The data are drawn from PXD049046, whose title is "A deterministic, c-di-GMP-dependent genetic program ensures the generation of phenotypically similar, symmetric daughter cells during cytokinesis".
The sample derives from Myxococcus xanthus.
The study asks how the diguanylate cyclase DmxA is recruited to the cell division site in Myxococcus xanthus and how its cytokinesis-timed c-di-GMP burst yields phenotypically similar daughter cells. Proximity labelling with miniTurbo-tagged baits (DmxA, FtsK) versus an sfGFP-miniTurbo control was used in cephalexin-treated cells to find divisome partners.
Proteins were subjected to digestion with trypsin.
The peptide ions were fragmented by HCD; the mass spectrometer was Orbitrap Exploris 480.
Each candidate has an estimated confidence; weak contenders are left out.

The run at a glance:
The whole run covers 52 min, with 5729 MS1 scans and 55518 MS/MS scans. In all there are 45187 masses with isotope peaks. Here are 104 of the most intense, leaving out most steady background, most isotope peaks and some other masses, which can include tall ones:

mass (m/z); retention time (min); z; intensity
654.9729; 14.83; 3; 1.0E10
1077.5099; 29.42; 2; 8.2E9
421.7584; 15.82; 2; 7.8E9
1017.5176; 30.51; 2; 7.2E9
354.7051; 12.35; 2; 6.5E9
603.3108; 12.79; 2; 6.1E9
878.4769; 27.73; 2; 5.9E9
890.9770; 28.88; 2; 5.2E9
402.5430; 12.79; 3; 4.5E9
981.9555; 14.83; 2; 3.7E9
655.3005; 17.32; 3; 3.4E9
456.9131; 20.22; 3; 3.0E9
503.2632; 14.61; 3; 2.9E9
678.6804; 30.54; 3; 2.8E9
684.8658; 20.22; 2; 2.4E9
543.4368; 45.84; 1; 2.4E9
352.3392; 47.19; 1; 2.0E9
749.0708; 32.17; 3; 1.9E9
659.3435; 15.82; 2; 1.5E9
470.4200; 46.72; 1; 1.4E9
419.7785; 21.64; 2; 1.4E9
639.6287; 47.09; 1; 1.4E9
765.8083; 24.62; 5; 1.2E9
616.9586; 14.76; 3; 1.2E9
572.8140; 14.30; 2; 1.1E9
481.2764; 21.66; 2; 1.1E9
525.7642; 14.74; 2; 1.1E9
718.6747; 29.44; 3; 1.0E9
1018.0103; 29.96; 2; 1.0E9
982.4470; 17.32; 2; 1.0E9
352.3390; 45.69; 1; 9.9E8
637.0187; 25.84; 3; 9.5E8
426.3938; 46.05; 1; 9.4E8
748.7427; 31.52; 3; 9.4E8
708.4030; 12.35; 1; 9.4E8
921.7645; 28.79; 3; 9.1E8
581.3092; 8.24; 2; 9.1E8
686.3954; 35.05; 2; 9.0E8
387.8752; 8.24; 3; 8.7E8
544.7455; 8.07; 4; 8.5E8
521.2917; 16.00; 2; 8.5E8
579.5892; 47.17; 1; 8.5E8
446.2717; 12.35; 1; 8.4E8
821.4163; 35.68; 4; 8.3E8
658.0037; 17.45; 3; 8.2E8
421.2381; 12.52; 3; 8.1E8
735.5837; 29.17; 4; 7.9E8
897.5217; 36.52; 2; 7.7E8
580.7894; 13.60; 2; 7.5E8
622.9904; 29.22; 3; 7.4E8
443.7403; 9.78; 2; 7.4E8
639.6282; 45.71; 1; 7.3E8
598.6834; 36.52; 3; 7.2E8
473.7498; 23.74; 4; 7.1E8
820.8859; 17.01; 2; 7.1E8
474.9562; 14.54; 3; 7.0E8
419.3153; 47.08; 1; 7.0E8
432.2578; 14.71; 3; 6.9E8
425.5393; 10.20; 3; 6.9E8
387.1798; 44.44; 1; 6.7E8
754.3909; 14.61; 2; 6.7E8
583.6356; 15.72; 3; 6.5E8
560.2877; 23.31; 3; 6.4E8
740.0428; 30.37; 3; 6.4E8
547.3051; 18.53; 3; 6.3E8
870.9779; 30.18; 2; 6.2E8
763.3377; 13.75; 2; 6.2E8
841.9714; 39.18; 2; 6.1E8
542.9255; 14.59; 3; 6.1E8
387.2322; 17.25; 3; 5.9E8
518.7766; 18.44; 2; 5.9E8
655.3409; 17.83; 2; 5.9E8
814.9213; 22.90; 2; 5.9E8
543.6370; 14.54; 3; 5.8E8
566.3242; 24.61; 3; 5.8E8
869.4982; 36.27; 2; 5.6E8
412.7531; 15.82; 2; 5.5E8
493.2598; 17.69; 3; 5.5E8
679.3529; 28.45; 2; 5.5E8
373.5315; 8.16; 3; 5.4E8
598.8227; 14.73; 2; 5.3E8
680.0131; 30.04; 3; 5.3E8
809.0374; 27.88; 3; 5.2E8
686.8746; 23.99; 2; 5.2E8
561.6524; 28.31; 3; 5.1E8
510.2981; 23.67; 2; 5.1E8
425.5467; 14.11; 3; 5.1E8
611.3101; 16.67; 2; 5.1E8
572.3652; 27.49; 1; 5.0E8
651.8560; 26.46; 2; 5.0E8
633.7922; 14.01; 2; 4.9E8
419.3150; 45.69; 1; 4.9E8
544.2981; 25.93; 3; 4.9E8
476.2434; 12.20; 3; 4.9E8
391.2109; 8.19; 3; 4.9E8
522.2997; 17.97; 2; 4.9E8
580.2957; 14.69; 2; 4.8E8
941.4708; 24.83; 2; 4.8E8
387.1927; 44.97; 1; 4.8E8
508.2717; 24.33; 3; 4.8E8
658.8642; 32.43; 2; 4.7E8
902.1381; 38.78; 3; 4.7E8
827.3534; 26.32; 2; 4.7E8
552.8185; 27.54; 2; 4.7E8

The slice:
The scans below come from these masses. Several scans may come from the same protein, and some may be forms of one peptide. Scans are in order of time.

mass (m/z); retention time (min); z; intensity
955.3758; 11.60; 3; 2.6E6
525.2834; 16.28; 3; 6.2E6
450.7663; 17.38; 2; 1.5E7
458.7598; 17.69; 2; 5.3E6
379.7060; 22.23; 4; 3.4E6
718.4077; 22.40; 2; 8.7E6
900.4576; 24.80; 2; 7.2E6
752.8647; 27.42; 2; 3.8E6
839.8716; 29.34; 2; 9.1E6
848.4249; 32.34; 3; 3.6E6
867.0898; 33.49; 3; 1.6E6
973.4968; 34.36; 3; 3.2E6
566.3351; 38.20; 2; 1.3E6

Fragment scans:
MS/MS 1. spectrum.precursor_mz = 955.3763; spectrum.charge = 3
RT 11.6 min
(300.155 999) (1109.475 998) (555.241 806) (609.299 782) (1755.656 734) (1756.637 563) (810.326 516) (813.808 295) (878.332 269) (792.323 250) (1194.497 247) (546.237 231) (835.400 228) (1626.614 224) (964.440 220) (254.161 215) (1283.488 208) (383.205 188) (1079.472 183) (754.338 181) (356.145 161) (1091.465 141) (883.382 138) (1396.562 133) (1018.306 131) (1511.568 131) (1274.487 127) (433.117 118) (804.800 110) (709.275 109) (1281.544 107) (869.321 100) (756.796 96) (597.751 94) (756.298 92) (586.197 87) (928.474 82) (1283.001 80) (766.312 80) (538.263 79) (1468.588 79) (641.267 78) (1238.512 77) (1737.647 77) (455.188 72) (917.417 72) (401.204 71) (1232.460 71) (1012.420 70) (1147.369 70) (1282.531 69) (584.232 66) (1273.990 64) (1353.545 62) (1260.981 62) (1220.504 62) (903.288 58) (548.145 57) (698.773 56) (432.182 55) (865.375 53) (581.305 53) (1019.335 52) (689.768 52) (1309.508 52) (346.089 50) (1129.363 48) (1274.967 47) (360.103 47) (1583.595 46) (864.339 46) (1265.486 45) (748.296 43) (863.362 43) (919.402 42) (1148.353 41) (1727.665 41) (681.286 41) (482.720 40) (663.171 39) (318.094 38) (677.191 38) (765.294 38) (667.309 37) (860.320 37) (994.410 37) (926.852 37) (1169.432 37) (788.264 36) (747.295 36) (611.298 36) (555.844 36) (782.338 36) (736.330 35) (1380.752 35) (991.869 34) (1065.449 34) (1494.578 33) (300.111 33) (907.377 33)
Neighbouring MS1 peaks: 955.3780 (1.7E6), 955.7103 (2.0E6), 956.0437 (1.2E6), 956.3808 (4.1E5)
Peak labels:
m/z 300.155: y3
m/z 401.204: y4
m/z 538.263: y5
m/z 667.309: y6
m/z 754.338: y7
m/z 883.382: y8
m/z 1012.420: y9
m/z 1109.475: y10
m/z 555.241: y10²⁺
m/z 1238.512: y11
m/z 1353.545: y12
m/z 1468.588: y13
m/z 1583.595: y14
m/z 254.161: b2
m/z 383.205: b3
m/z 609.299: b5
m/z 835.400: b7
m/z 964.440: b8
m/z 482.720: b8²⁺
m/z 1079.472: b9
m/z 1194.497: b10
m/z 597.751: b10²⁺
m/z 1281.544: b11
m/z 641.267: b11²⁺
m/z 1396.562: b12
m/z 698.773: b12²⁺
m/z 1511.568: b13
m/z 756.298: b13²⁺
m/z 1626.614: b14
m/z 813.808: b14²⁺
m/z 1755.656: b15
m/z 878.332: b15²⁺
m/z 926.852: b16²⁺
m/z 1232.460: b21²⁺
m/z 1283.001: b22²⁺
m/z 736.330: y7-H2O
m/z 865.375: y8-H2O
m/z 994.410: y9-H2O
m/z 1091.465: y10-H2O
m/z 546.237: y10-H2O²⁺
m/z 1220.504: y11-H2O
m/z 689.768: b12-H2O²⁺
m/z 1494.578: b13-NH3
m/z 747.295: b13-H2O²⁺
m/z 804.800: b14-H2O²⁺
m/z 1737.647: b15-H2O
m/z 869.321: b15-H2O²⁺
m/z 1273.990: b22-H2O²⁺
m/z 1274.487: b22-NH3²⁺
m/z 581.305: a5
m/z 1727.665: a15
m/z 318.094: int. DDS
m/z 346.089: int. DDD
m/z 356.145: int. EPE
m/z 360.103: int. EDD
m/z 455.188: int. SEHT
m/z 586.197: int. PEEDD
m/z 756.796: b13²⁺+i
Proposed peptide: RPEPEPEEDDSDDDEPEESEHTPPS (high, 99%)
From: FHA domain-containing protein (mxan5591, Q1A7N6)

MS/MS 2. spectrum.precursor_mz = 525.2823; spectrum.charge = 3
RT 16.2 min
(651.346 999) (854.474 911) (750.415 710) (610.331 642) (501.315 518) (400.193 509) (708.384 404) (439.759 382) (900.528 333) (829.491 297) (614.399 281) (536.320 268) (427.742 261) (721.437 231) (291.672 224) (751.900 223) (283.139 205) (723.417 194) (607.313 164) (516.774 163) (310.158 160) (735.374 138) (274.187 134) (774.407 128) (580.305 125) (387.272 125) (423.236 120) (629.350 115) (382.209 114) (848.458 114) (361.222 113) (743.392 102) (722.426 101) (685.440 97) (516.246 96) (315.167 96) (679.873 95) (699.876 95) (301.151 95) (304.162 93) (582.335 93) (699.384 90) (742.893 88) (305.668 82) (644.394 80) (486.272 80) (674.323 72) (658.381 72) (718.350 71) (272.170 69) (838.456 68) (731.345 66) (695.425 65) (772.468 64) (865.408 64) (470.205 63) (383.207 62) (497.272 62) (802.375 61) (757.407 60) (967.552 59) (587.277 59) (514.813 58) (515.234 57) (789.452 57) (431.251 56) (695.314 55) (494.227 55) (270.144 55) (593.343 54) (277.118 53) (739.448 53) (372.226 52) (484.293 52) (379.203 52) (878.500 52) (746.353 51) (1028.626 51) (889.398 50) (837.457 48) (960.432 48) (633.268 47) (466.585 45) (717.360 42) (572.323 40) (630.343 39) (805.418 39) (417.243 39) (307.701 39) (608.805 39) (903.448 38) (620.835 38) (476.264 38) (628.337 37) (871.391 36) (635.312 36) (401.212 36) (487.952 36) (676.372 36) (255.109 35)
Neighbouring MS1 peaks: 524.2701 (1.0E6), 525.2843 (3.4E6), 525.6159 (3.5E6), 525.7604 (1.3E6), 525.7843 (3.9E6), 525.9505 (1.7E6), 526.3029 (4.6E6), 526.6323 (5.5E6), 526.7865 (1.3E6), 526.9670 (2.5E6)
Peak labels:
m/z 274.187: y2
m/z 387.272: y3
m/z 501.315: y4
m/z 614.399: y5
m/z 307.701: y5²⁺
m/z 685.440: y6
m/z 772.468: y7
m/z 829.491: y8
m/z 900.528: y9
m/z 1028.626: y10
m/z 514.813: y10²⁺
m/z 572.323: y11²⁺
m/z 629.350: y12²⁺
m/z 679.873: y13²⁺
m/z 708.384: y14²⁺
m/z 751.900: y15²⁺
m/z 802.375: b9
m/z 889.398: b10
m/z 960.432: b11
m/z 484.293: y4-NH3
m/z 620.835: y12-NH3²⁺
m/z 699.384: y14-H2O²⁺
m/z 699.876: y14-NH3²⁺
m/z 742.893: y15-H2O²⁺
m/z 743.392: y15-NH3²⁺
m/z 871.391: b10-H2O
m/z 315.167: int. DKA
Proposed peptide: ASGTNDKAGSALNLVR (high, 99%)
From: L-glutamate gamma-semialdehyde dehydrogenase (pruA, Q1CZZ5)
Probable co-eluting peptide: GDKVDITFR, 2+, precursor 525.78. Ions: b3 301.151, y3 423.236, y4 536.320, y5 651.346, y6 750.415

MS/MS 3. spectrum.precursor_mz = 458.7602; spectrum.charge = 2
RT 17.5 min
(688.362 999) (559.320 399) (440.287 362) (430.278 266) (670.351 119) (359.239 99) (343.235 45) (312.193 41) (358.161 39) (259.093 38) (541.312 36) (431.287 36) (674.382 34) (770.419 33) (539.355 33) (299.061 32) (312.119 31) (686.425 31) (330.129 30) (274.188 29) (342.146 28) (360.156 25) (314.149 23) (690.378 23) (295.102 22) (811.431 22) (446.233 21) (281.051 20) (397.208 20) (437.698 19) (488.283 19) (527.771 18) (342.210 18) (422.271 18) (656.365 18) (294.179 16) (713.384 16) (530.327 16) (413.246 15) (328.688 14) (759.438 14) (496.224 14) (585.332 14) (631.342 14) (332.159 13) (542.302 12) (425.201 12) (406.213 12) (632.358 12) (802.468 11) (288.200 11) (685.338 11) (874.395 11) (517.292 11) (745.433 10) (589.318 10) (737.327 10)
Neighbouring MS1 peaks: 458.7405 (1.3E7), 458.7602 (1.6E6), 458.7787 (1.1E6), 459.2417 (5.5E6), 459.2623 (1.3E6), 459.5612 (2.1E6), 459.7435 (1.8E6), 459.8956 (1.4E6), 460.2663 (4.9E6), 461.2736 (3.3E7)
Peak labels:
m/z 343.235: y3
m/z 440.287: y4
m/z 539.355: y5
m/z 686.425: y6
m/z 770.419: b7
m/z 360.156: b3-H2O
Proposed peptide: ETFVPPVK (high, 99%)
From: L-glutamate gamma-semialdehyde dehydrogenase (pruA, Q1CZZ5)

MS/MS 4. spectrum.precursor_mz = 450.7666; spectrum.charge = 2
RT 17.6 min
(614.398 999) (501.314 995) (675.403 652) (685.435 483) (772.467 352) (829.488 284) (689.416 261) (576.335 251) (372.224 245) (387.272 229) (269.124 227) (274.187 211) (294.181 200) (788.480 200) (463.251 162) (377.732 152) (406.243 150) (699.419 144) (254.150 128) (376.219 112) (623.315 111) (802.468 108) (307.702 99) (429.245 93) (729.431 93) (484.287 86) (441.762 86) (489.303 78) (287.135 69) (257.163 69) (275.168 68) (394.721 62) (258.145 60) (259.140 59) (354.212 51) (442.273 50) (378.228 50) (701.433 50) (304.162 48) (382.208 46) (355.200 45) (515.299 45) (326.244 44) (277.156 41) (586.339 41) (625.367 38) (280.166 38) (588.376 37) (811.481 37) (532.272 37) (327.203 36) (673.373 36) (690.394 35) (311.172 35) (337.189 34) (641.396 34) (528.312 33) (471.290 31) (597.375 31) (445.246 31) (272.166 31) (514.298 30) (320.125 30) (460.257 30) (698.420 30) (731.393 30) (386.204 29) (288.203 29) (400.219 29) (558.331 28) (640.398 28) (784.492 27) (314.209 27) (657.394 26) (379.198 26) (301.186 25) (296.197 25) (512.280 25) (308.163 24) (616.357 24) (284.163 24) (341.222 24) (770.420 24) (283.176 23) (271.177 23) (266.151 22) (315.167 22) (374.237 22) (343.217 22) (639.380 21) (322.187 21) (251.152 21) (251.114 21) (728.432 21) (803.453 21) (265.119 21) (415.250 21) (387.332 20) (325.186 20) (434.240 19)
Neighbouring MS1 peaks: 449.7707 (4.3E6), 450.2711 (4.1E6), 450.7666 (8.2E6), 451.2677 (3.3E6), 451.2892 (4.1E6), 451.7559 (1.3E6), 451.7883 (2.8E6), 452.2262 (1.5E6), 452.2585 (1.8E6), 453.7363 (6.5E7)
Relative to scan 2, this peptide measures about 673.31 Da lighter. Shared peaks include scan 2's y2, y3, y4, y5, y5²⁺, y6, y7 and y8. Shifted by that mass, divided by the ion's charge: that scan's y15²⁺ to 415.250 (y8²⁺ here).
Peak labels:
m/z 274.187: y2
m/z 387.272: y3
m/z 501.314: y4
m/z 614.398: y5
m/z 307.702: y5²⁺
m/z 685.435: y6
m/z 772.467: y7
m/z 829.488: y8
m/z 415.250: y8²⁺
m/z 287.135: b4
m/z 400.219: b5
m/z 257.163: y2-NH3
m/z 484.287: y4-NH3
m/z 597.375: y5-NH3
m/z 377.732: y7-H2O²⁺
m/z 378.228: y7-NH3²⁺
m/z 811.481: y8-H2O
m/z 406.243: y8-H2O²⁺
m/z 269.124: b4-H2O
m/z 382.208: b5-H2O
m/z 259.140: a4
m/z 372.224: a5
m/z 441.762: p-H2O²⁺
m/z 327.203: int. NLV
m/z 386.204: int. SALN
Proposed peptide: AGSALNLVR (high, 99%)
From: L-glutamate gamma-semialdehyde dehydrogenase (pruA, Q1CZZ5)
Probable co-eluting peptide: VLTVLTQK, 2+, precursor 451.29. Ions: b3 314.209, y3 376.219, y4 489.303, y5 588.376, y6 689.416

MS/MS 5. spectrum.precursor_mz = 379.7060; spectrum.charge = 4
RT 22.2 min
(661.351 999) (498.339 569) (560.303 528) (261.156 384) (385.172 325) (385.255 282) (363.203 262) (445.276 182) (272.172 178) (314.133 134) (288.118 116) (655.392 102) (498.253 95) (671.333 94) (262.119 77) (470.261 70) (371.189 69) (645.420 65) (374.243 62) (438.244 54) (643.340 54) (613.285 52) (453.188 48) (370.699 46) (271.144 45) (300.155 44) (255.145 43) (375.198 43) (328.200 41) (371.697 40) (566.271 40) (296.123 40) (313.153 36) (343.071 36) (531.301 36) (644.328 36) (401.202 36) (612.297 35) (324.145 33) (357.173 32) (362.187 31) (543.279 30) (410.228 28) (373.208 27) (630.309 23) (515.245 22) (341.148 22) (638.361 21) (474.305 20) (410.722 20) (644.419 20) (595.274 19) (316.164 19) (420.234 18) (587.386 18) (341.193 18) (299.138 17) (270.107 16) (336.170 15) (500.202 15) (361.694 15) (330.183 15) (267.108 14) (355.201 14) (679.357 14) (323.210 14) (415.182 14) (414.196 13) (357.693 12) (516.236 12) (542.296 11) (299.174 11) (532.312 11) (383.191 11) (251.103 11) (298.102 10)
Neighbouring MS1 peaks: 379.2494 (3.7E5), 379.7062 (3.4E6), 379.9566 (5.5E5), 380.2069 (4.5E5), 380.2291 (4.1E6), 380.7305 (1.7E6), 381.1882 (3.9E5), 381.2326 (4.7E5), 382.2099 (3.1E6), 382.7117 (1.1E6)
Peak labels:
m/z 341.193: y3
m/z 438.244: y4
m/z 638.361: y6
m/z 355.201: y7²⁺
m/z 532.312: y10²⁺
m/z 324.145: b2
m/z 453.188: b3
m/z 566.271: b4
m/z 679.357: b5
m/z 420.234: y4-H2O
m/z 410.228: y8-H2O²⁺
m/z 410.722: y8-NH3²⁺
m/z 661.351: b5-H2O
Proposed peptide: WHELLQASLPHGK (high, 99%)
From: FAD-binding protein (HNV28_11990, A0A7Y4IGX5)

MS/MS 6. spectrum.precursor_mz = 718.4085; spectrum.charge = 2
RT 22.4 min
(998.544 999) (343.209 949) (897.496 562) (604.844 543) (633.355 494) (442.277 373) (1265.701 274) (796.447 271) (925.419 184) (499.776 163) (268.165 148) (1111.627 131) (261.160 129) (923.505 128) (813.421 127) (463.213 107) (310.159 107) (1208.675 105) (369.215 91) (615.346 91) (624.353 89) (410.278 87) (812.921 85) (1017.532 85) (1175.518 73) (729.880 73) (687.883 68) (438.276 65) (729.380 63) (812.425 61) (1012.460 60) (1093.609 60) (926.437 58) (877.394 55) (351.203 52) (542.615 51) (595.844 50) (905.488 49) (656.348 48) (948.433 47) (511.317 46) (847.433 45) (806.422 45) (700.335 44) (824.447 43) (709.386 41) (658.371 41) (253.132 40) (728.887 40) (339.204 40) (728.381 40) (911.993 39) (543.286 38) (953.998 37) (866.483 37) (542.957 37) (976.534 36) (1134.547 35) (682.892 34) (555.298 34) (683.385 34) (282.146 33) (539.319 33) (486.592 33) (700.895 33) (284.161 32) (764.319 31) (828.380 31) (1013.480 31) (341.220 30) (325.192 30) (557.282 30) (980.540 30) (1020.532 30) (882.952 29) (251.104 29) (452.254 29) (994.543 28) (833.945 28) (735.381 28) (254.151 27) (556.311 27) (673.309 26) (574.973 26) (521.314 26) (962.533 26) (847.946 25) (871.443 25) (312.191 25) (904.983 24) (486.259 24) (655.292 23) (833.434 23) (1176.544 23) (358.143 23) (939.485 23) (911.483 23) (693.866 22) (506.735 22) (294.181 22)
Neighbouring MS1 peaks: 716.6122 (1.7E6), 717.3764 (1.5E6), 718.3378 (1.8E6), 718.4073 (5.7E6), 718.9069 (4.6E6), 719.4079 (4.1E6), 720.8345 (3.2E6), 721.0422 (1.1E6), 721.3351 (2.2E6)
Peak labels:
m/z 343.209: y3
m/z 442.277: y4
m/z 796.447: y5
m/z 897.496: y6
m/z 998.544: y7
m/z 499.776: y7²⁺
m/z 1111.627: y8
m/z 1208.675: y9
m/z 604.844: y9²⁺
m/z 1265.701: y10
m/z 633.355: y10²⁺
m/z 682.892: y11²⁺
m/z 438.276: b5
m/z 539.319: b6
m/z 994.543: b8
m/z 1093.609: b9
m/z 980.540: y7-H2O
m/z 624.353: y10-H2O²⁺
m/z 521.314: b6-H2O
m/z 976.534: b8-H2O
m/z 410.278: a5
m/z 254.151: int. VGP
m/z 268.165: int. GPI
m/z 294.181: int. PIT-H2O
m/z 312.191: int. PIT
m/z 369.215: int. GPIT
m/z 555.298: int. TK(bio)V
m/z 656.348: int. TTK(bio)V
m/z 866.483: int. PITTK(bio)V
Proposed peptide: AVGPITTK(bio)VPAR (fairly high, 90%)
From: FHA domain-containing protein (mxan5591, Q1A7N6)

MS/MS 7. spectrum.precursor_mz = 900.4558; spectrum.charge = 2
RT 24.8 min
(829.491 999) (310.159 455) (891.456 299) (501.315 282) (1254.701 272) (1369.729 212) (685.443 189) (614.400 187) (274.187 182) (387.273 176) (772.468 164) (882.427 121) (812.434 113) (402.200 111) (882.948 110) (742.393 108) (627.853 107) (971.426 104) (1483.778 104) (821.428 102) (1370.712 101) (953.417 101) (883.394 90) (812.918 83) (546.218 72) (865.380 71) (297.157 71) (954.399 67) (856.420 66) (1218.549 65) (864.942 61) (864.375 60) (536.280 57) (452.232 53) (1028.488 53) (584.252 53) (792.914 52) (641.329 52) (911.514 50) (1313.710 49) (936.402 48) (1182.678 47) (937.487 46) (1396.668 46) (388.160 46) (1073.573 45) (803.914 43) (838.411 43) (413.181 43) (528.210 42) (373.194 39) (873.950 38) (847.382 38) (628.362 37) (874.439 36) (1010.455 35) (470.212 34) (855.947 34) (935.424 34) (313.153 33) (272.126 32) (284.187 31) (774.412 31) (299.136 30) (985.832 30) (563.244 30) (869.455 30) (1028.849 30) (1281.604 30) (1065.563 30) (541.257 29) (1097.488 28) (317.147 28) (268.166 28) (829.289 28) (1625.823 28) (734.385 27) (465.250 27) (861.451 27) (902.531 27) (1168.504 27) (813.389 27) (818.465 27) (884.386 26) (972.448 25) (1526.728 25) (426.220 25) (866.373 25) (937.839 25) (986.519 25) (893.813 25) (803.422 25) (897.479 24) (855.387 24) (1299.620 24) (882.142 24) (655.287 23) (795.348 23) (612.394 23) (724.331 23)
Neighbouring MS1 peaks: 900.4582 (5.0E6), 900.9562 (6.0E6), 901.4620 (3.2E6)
Peak labels:
m/z 274.187: y2
m/z 387.273: y3
m/z 501.315: y4
m/z 614.400: y5
m/z 685.443: y6
m/z 772.468: y7
m/z 829.491: y8
m/z 1254.701: y10
m/z 627.853: y10²⁺
m/z 1369.729: y11
m/z 1483.778: y12
m/z 742.393: y12²⁺
m/z 792.914: y13²⁺
m/z 821.428: y14²⁺
m/z 864.942: y15²⁺
m/z 317.147: b4
m/z 546.218: b6
m/z 971.426: b8
m/z 1299.620: b12
m/z 1526.728: b14
m/z 812.918: y14-NH3²⁺
m/z 855.947: y15-H2O²⁺
m/z 856.420: y15-NH3²⁺
m/z 299.136: b4-H2O
m/z 413.181: b5-H2O
m/z 528.210: b6-H2O
m/z 953.417: b8-H2O
m/z 954.399: b8-NH3
m/z 1168.504: b11-H2O
m/z 1281.604: b12-H2O
m/z 891.456: p-H2O²⁺
m/z 426.220: int. K(bio)A
m/z 584.252: int. NDK(bio)
m/z 655.287: int. NDK(bio)A
Proposed peptide: ASGTNDK(bio)AGSALNLVR (low, 40%)
From: L-glutamate gamma-semialdehyde dehydrogenase (pruA, Q1CZZ5), if the peptide is right

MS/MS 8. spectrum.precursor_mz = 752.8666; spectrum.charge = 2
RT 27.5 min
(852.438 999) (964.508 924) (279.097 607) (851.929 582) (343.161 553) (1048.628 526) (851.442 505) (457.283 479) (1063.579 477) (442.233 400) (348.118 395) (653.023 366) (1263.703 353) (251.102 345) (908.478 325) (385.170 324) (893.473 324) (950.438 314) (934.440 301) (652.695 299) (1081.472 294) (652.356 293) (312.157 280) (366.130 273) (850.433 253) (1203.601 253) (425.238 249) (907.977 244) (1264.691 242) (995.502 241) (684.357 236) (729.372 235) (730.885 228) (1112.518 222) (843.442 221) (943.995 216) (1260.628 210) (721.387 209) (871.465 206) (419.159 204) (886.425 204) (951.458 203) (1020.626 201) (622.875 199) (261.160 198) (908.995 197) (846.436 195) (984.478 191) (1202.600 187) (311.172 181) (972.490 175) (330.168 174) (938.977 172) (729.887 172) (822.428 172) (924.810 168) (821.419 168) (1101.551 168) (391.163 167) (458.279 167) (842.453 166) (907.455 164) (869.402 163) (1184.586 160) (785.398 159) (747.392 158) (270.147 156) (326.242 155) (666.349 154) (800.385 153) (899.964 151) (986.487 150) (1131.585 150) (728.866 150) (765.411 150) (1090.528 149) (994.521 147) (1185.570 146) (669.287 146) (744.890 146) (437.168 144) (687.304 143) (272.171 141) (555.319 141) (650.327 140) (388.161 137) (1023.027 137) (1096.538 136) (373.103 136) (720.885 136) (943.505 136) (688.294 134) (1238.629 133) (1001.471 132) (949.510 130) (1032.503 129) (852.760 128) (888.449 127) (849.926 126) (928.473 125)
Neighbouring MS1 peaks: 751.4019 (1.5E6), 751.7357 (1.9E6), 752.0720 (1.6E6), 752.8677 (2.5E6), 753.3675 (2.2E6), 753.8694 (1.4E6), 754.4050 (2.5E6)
Peak labels: nothing assigned
Proposed peptide: unidentified
Seems to contain ions of: EISLVAQEQFTLK, 2+, precursor 753.42. Ions: b3 330.168, y6 765.411, y7 893.473, y8 964.508, y9 1063.579

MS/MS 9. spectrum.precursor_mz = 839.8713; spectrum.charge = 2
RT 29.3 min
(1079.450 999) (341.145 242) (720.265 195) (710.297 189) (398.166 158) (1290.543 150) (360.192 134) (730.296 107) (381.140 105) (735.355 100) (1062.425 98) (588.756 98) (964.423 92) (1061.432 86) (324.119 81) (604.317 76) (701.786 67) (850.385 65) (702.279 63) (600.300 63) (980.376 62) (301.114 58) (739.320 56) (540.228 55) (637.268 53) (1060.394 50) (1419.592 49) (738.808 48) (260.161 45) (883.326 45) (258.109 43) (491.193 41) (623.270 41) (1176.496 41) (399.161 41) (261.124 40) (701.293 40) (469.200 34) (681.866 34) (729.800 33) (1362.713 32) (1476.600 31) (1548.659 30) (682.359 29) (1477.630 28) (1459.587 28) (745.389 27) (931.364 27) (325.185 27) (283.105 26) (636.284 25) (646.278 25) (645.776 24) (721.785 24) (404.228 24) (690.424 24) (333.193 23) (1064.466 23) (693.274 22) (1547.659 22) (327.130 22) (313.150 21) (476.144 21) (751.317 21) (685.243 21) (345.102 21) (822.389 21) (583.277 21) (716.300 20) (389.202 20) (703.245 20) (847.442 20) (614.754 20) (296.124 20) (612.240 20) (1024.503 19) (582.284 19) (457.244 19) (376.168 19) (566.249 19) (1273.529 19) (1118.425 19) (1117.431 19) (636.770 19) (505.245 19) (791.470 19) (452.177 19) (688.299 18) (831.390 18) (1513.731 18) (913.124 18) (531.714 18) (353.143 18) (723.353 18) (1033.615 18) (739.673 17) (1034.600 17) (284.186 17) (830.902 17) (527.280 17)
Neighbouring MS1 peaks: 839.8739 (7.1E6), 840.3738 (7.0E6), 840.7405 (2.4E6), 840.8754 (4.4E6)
Peak labels:
m/z 260.161: y3
m/z 389.202: y4
m/z 600.300: y6
m/z 360.192: b3
m/z 457.244: b4
m/z 604.317: b5
m/z 735.355: b6
m/z 850.385: b7
m/z 964.423: b8
m/z 1079.450: b9
m/z 1176.496: b10
m/z 1290.543: b11
m/z 1419.592: b12
m/z 1476.600: b13
m/z 1547.659: b14
m/z 582.284: y6-H2O
m/z 583.277: y6-NH3
m/z 1061.432: b9-H2O
m/z 1062.425: b9-NH3
m/z 1273.529: b11-NH3
m/z 1459.587: b13-NH3
m/z 822.389: a7
m/z 258.109: int. EGA
m/z 261.124: int. PY
m/z 283.105: int. NEG-H2O
m/z 301.114: int. NEG
m/z 327.130: int. NDP
m/z 341.145: int. PNE
m/z 345.102: int. DND
m/z 376.168: int. PFM
m/z 398.166: int. PNEG
m/z 476.144: int. MDND
m/z 491.193: int. PFMD
m/z 505.245: int. PYPF
m/z 636.284: int. PYPFM
m/z 720.265: int. PFMDND
m/z 751.317: int. PYPFMD
m/z 1548.659: b14+i
Proposed peptide: VPYPFMDNDPNEGAI (medium, 75%) or PVYPFMDNDPNEGAI (very low, 25%)
The order of two neighbouring residues is in doubt.
From: L-glutamate gamma-semialdehyde dehydrogenase (pruA, Q1CZZ5), if the peptide is right

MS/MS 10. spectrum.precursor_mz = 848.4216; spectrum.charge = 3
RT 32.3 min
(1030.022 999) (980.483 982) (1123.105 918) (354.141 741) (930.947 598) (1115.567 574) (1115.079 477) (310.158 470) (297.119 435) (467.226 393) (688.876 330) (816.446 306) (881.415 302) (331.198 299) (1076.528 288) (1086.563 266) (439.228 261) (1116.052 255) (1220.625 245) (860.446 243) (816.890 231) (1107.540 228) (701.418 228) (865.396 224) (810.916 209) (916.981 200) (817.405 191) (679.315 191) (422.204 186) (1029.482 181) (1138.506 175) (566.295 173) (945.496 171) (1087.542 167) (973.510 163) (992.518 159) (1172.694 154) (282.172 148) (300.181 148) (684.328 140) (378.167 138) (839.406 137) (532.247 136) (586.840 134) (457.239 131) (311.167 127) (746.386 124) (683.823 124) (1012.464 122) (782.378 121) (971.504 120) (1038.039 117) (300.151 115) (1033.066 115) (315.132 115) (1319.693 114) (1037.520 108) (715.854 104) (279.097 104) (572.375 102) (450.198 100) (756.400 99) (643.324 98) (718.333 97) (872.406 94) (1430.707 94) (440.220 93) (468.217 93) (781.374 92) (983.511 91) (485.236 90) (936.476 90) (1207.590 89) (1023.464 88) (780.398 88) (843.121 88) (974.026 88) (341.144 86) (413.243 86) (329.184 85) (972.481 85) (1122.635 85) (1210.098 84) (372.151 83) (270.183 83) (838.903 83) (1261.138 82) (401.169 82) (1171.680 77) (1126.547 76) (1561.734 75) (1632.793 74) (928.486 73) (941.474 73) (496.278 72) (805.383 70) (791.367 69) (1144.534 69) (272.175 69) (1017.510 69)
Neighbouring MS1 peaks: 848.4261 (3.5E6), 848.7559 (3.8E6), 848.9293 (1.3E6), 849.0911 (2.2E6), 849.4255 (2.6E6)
Peak labels: nothing assigned
Proposed peptide: no confident match

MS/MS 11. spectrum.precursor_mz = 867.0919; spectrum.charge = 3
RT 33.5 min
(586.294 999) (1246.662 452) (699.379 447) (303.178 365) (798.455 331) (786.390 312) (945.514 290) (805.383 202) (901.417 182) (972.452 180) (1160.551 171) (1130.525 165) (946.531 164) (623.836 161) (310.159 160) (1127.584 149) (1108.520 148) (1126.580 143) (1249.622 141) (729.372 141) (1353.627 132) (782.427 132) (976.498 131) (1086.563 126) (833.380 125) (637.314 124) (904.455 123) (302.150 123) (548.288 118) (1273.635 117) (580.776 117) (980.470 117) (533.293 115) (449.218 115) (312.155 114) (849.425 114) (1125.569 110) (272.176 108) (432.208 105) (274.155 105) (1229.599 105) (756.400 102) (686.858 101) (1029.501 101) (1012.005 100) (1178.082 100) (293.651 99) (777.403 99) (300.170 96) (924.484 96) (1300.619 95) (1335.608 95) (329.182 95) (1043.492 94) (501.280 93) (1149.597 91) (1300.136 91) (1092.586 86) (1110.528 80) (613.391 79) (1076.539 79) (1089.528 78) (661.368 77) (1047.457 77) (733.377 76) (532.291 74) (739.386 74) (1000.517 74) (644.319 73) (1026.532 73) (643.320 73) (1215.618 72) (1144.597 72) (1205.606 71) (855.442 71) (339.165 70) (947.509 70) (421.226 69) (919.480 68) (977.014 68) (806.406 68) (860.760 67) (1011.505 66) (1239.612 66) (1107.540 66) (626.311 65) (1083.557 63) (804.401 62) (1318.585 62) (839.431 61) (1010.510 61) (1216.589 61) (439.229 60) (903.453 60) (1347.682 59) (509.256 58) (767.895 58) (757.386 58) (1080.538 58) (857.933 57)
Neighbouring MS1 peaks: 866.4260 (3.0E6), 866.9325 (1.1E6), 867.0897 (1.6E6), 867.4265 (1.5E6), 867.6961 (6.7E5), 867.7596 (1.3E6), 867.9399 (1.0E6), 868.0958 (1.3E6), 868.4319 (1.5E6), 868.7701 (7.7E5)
Peak labels:
m/z 303.178: y2
m/z 586.294: y5
m/z 293.651: y5²⁺
m/z 699.379: y6
m/z 798.455: y7
m/z 945.514: y8
m/z 1092.586: y9
m/z 1149.597: y10
m/z 1246.662: y11
m/z 623.836: y11²⁺
m/z 833.380: b8
m/z 1108.520: b10
m/z 1353.627: b13
m/z 339.165: b4-NH3
m/z 1335.608: b13-H2O
m/z 805.383: a8
m/z 1300.136: p²⁺
m/z 302.150: int. PGF
m/z 449.218: int. PGFF
m/z 548.288: int. PGFFV
m/z 661.368: int. PGFFVI
Proposed peptide: QVAGFSQDFQGSTPGFFVIPADQR (fairly high, 90%)
From: Uncharacterized protein (BHS09_29375, A0AAE6G4X3)

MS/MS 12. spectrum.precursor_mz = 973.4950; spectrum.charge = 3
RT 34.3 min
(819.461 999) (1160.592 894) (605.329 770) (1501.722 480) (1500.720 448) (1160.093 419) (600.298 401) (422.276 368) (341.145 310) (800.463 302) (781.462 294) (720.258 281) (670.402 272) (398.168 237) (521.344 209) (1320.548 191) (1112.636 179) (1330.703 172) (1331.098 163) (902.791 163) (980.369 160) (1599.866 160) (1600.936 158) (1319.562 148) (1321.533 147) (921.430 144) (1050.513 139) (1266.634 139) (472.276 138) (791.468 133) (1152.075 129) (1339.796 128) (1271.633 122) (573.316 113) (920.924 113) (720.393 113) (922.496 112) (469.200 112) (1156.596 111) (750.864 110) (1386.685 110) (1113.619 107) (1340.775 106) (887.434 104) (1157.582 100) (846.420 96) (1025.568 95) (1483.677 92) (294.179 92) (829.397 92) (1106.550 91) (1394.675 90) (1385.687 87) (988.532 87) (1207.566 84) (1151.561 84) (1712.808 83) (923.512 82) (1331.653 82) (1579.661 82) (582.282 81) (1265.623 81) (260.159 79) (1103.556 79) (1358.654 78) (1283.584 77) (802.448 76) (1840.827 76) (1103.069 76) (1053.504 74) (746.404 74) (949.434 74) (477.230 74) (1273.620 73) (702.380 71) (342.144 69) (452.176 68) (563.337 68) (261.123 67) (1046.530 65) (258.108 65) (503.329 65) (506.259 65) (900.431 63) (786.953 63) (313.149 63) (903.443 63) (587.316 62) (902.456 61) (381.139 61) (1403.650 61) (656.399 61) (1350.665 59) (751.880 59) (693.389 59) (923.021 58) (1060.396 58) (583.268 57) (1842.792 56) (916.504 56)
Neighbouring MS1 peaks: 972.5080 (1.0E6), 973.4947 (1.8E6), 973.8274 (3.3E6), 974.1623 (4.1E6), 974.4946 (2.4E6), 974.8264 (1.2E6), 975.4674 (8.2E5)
Peak labels:
m/z 260.159: y3
m/z 600.298: y6
m/z 1319.562: y12
m/z 1579.661: y14
m/z 1050.513: y19²⁺
m/z 472.276: b4
m/z 573.316: b5
m/z 720.393: b6
m/z 819.461: b7
m/z 916.504: b8
m/z 1112.636: b10
m/z 1339.796: b12
m/z 670.402: b12²⁺
m/z 800.463: b14²⁺
m/z 1160.093: b20²⁺
m/z 1265.623: b22²⁺
m/z 1358.654: b24²⁺
m/z 582.282: y6-H2O
m/z 583.268: y6-NH3
m/z 702.380: b6-H2O
m/z 802.448: b7-NH3
m/z 791.468: b14-H2O²⁺
m/z 1151.561: b20-NH3²⁺
m/z 1385.687: b25-NH3²⁺
m/z 258.108: int. EGA
m/z 294.179: int. VPP
m/z 341.145: int. PNE
m/z 398.168: int. PNEG
m/z 422.276: int. PPVK
m/z 477.230: int. ETFV
m/z 506.259: int. KETF
m/z 521.344: int. PPVKV
m/z 1160.592: b20²⁺+i
Proposed peptide: TIKETFVPPVKVPYPFMDNDPNEGAI (fairly high, 90%)
From: L-glutamate gamma-semialdehyde dehydrogenase (pruA, Q1CZZ5)

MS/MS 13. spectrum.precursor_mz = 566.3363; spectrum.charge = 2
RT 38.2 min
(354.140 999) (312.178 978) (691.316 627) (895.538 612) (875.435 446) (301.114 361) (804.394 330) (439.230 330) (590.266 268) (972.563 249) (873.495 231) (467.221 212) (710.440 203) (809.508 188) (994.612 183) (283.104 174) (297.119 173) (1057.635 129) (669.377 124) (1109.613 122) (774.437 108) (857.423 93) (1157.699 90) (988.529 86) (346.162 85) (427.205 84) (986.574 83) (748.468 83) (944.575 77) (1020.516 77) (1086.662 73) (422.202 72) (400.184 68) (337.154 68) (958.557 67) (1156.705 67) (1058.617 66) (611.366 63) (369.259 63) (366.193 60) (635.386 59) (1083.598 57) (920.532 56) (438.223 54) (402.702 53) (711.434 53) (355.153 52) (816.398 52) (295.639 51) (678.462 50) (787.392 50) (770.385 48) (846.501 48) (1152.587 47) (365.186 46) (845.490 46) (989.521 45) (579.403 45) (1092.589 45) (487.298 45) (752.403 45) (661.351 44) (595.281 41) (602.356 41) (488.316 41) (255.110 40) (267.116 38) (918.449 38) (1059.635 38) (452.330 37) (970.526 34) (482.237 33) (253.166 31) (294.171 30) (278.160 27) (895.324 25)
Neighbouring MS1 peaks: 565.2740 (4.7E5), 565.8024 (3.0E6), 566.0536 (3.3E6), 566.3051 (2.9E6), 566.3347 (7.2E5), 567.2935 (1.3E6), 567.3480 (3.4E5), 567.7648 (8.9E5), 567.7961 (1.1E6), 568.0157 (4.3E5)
Peak labels:
m/z 488.316: y4
m/z 635.386: y5
m/z 748.468: y6
m/z 895.538: y7
m/z 994.612: y8
m/z 366.193: b6²⁺
Proposed peptide: HVFLFSLLR (fairly high, 90%)
From: FAD-binding protein (HNV28_11990, A0A7Y4IGX5)
Probable co-eluting peptide: DGQVVIRPIMYIALTYDHR, 4+, precursor 565.80. Ions: b3 301.114, y2 312.178, b4 400.184, y3 427.205, y4 590.266, y5 691.316, y6 804.394, y7 875.435, b10 1109.613

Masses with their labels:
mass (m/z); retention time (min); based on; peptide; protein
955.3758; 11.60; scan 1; RPEPEPEEDDSDDDEPEESEHTPPS; FHA domain-containing protein (Q1A7N6)
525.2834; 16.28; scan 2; ASGTNDKAGSALNLVR; pruA
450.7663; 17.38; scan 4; AGSALNLVR; pruA
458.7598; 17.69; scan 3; ETFVPPVK; pruA
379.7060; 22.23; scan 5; WHELLQASLPHGK; FAD-binding protein (A0A7Y4IGX5)
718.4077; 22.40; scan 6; AVGPITTK(bio)VPAR; FHA domain-containing protein (Q1A7N6)
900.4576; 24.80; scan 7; ASGTNDK(bio)AGSALNLVR (only a guess); pruA, if the peptide is right
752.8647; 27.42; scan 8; unknown; -
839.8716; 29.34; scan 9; VPYPFMDNDPNEGAI (uncertain); pruA, if the peptide is right
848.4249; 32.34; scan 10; unknown; -
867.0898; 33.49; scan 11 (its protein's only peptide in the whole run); QVAGFSQDFQGSTPGFFVIPADQR; Uncharacterized protein (A0AAE6G4X3) (rests on one peptide)
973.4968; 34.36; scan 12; TIKETFVPPVKVPYPFMDNDPNEGAI; pruA
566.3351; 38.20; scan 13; HVFLFSLLR; FAD-binding protein (A0A7Y4IGX5)

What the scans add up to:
- Scans 1 and 6: 2 peptides of FHA domain-containing protein (mxan5591, Q1A7N6). These scans cover residues 123-159 of its 596 residues.
- Scans 2, 3, 4 and 12: 4 peptides of L-glutamate gamma-semialdehyde dehydrogenase (pruA, Q1CZZ5). These scans cover residues 505-520 and 526-551 of its 551 residues. Scans 7 and 9 may belong here too.
- Scans 5 and 13: 2 peptides of FAD-binding protein (HNV28_11990, A0A7Y4IGX5). These scans cover residues 142-154 and 399-407 of its 482 residues.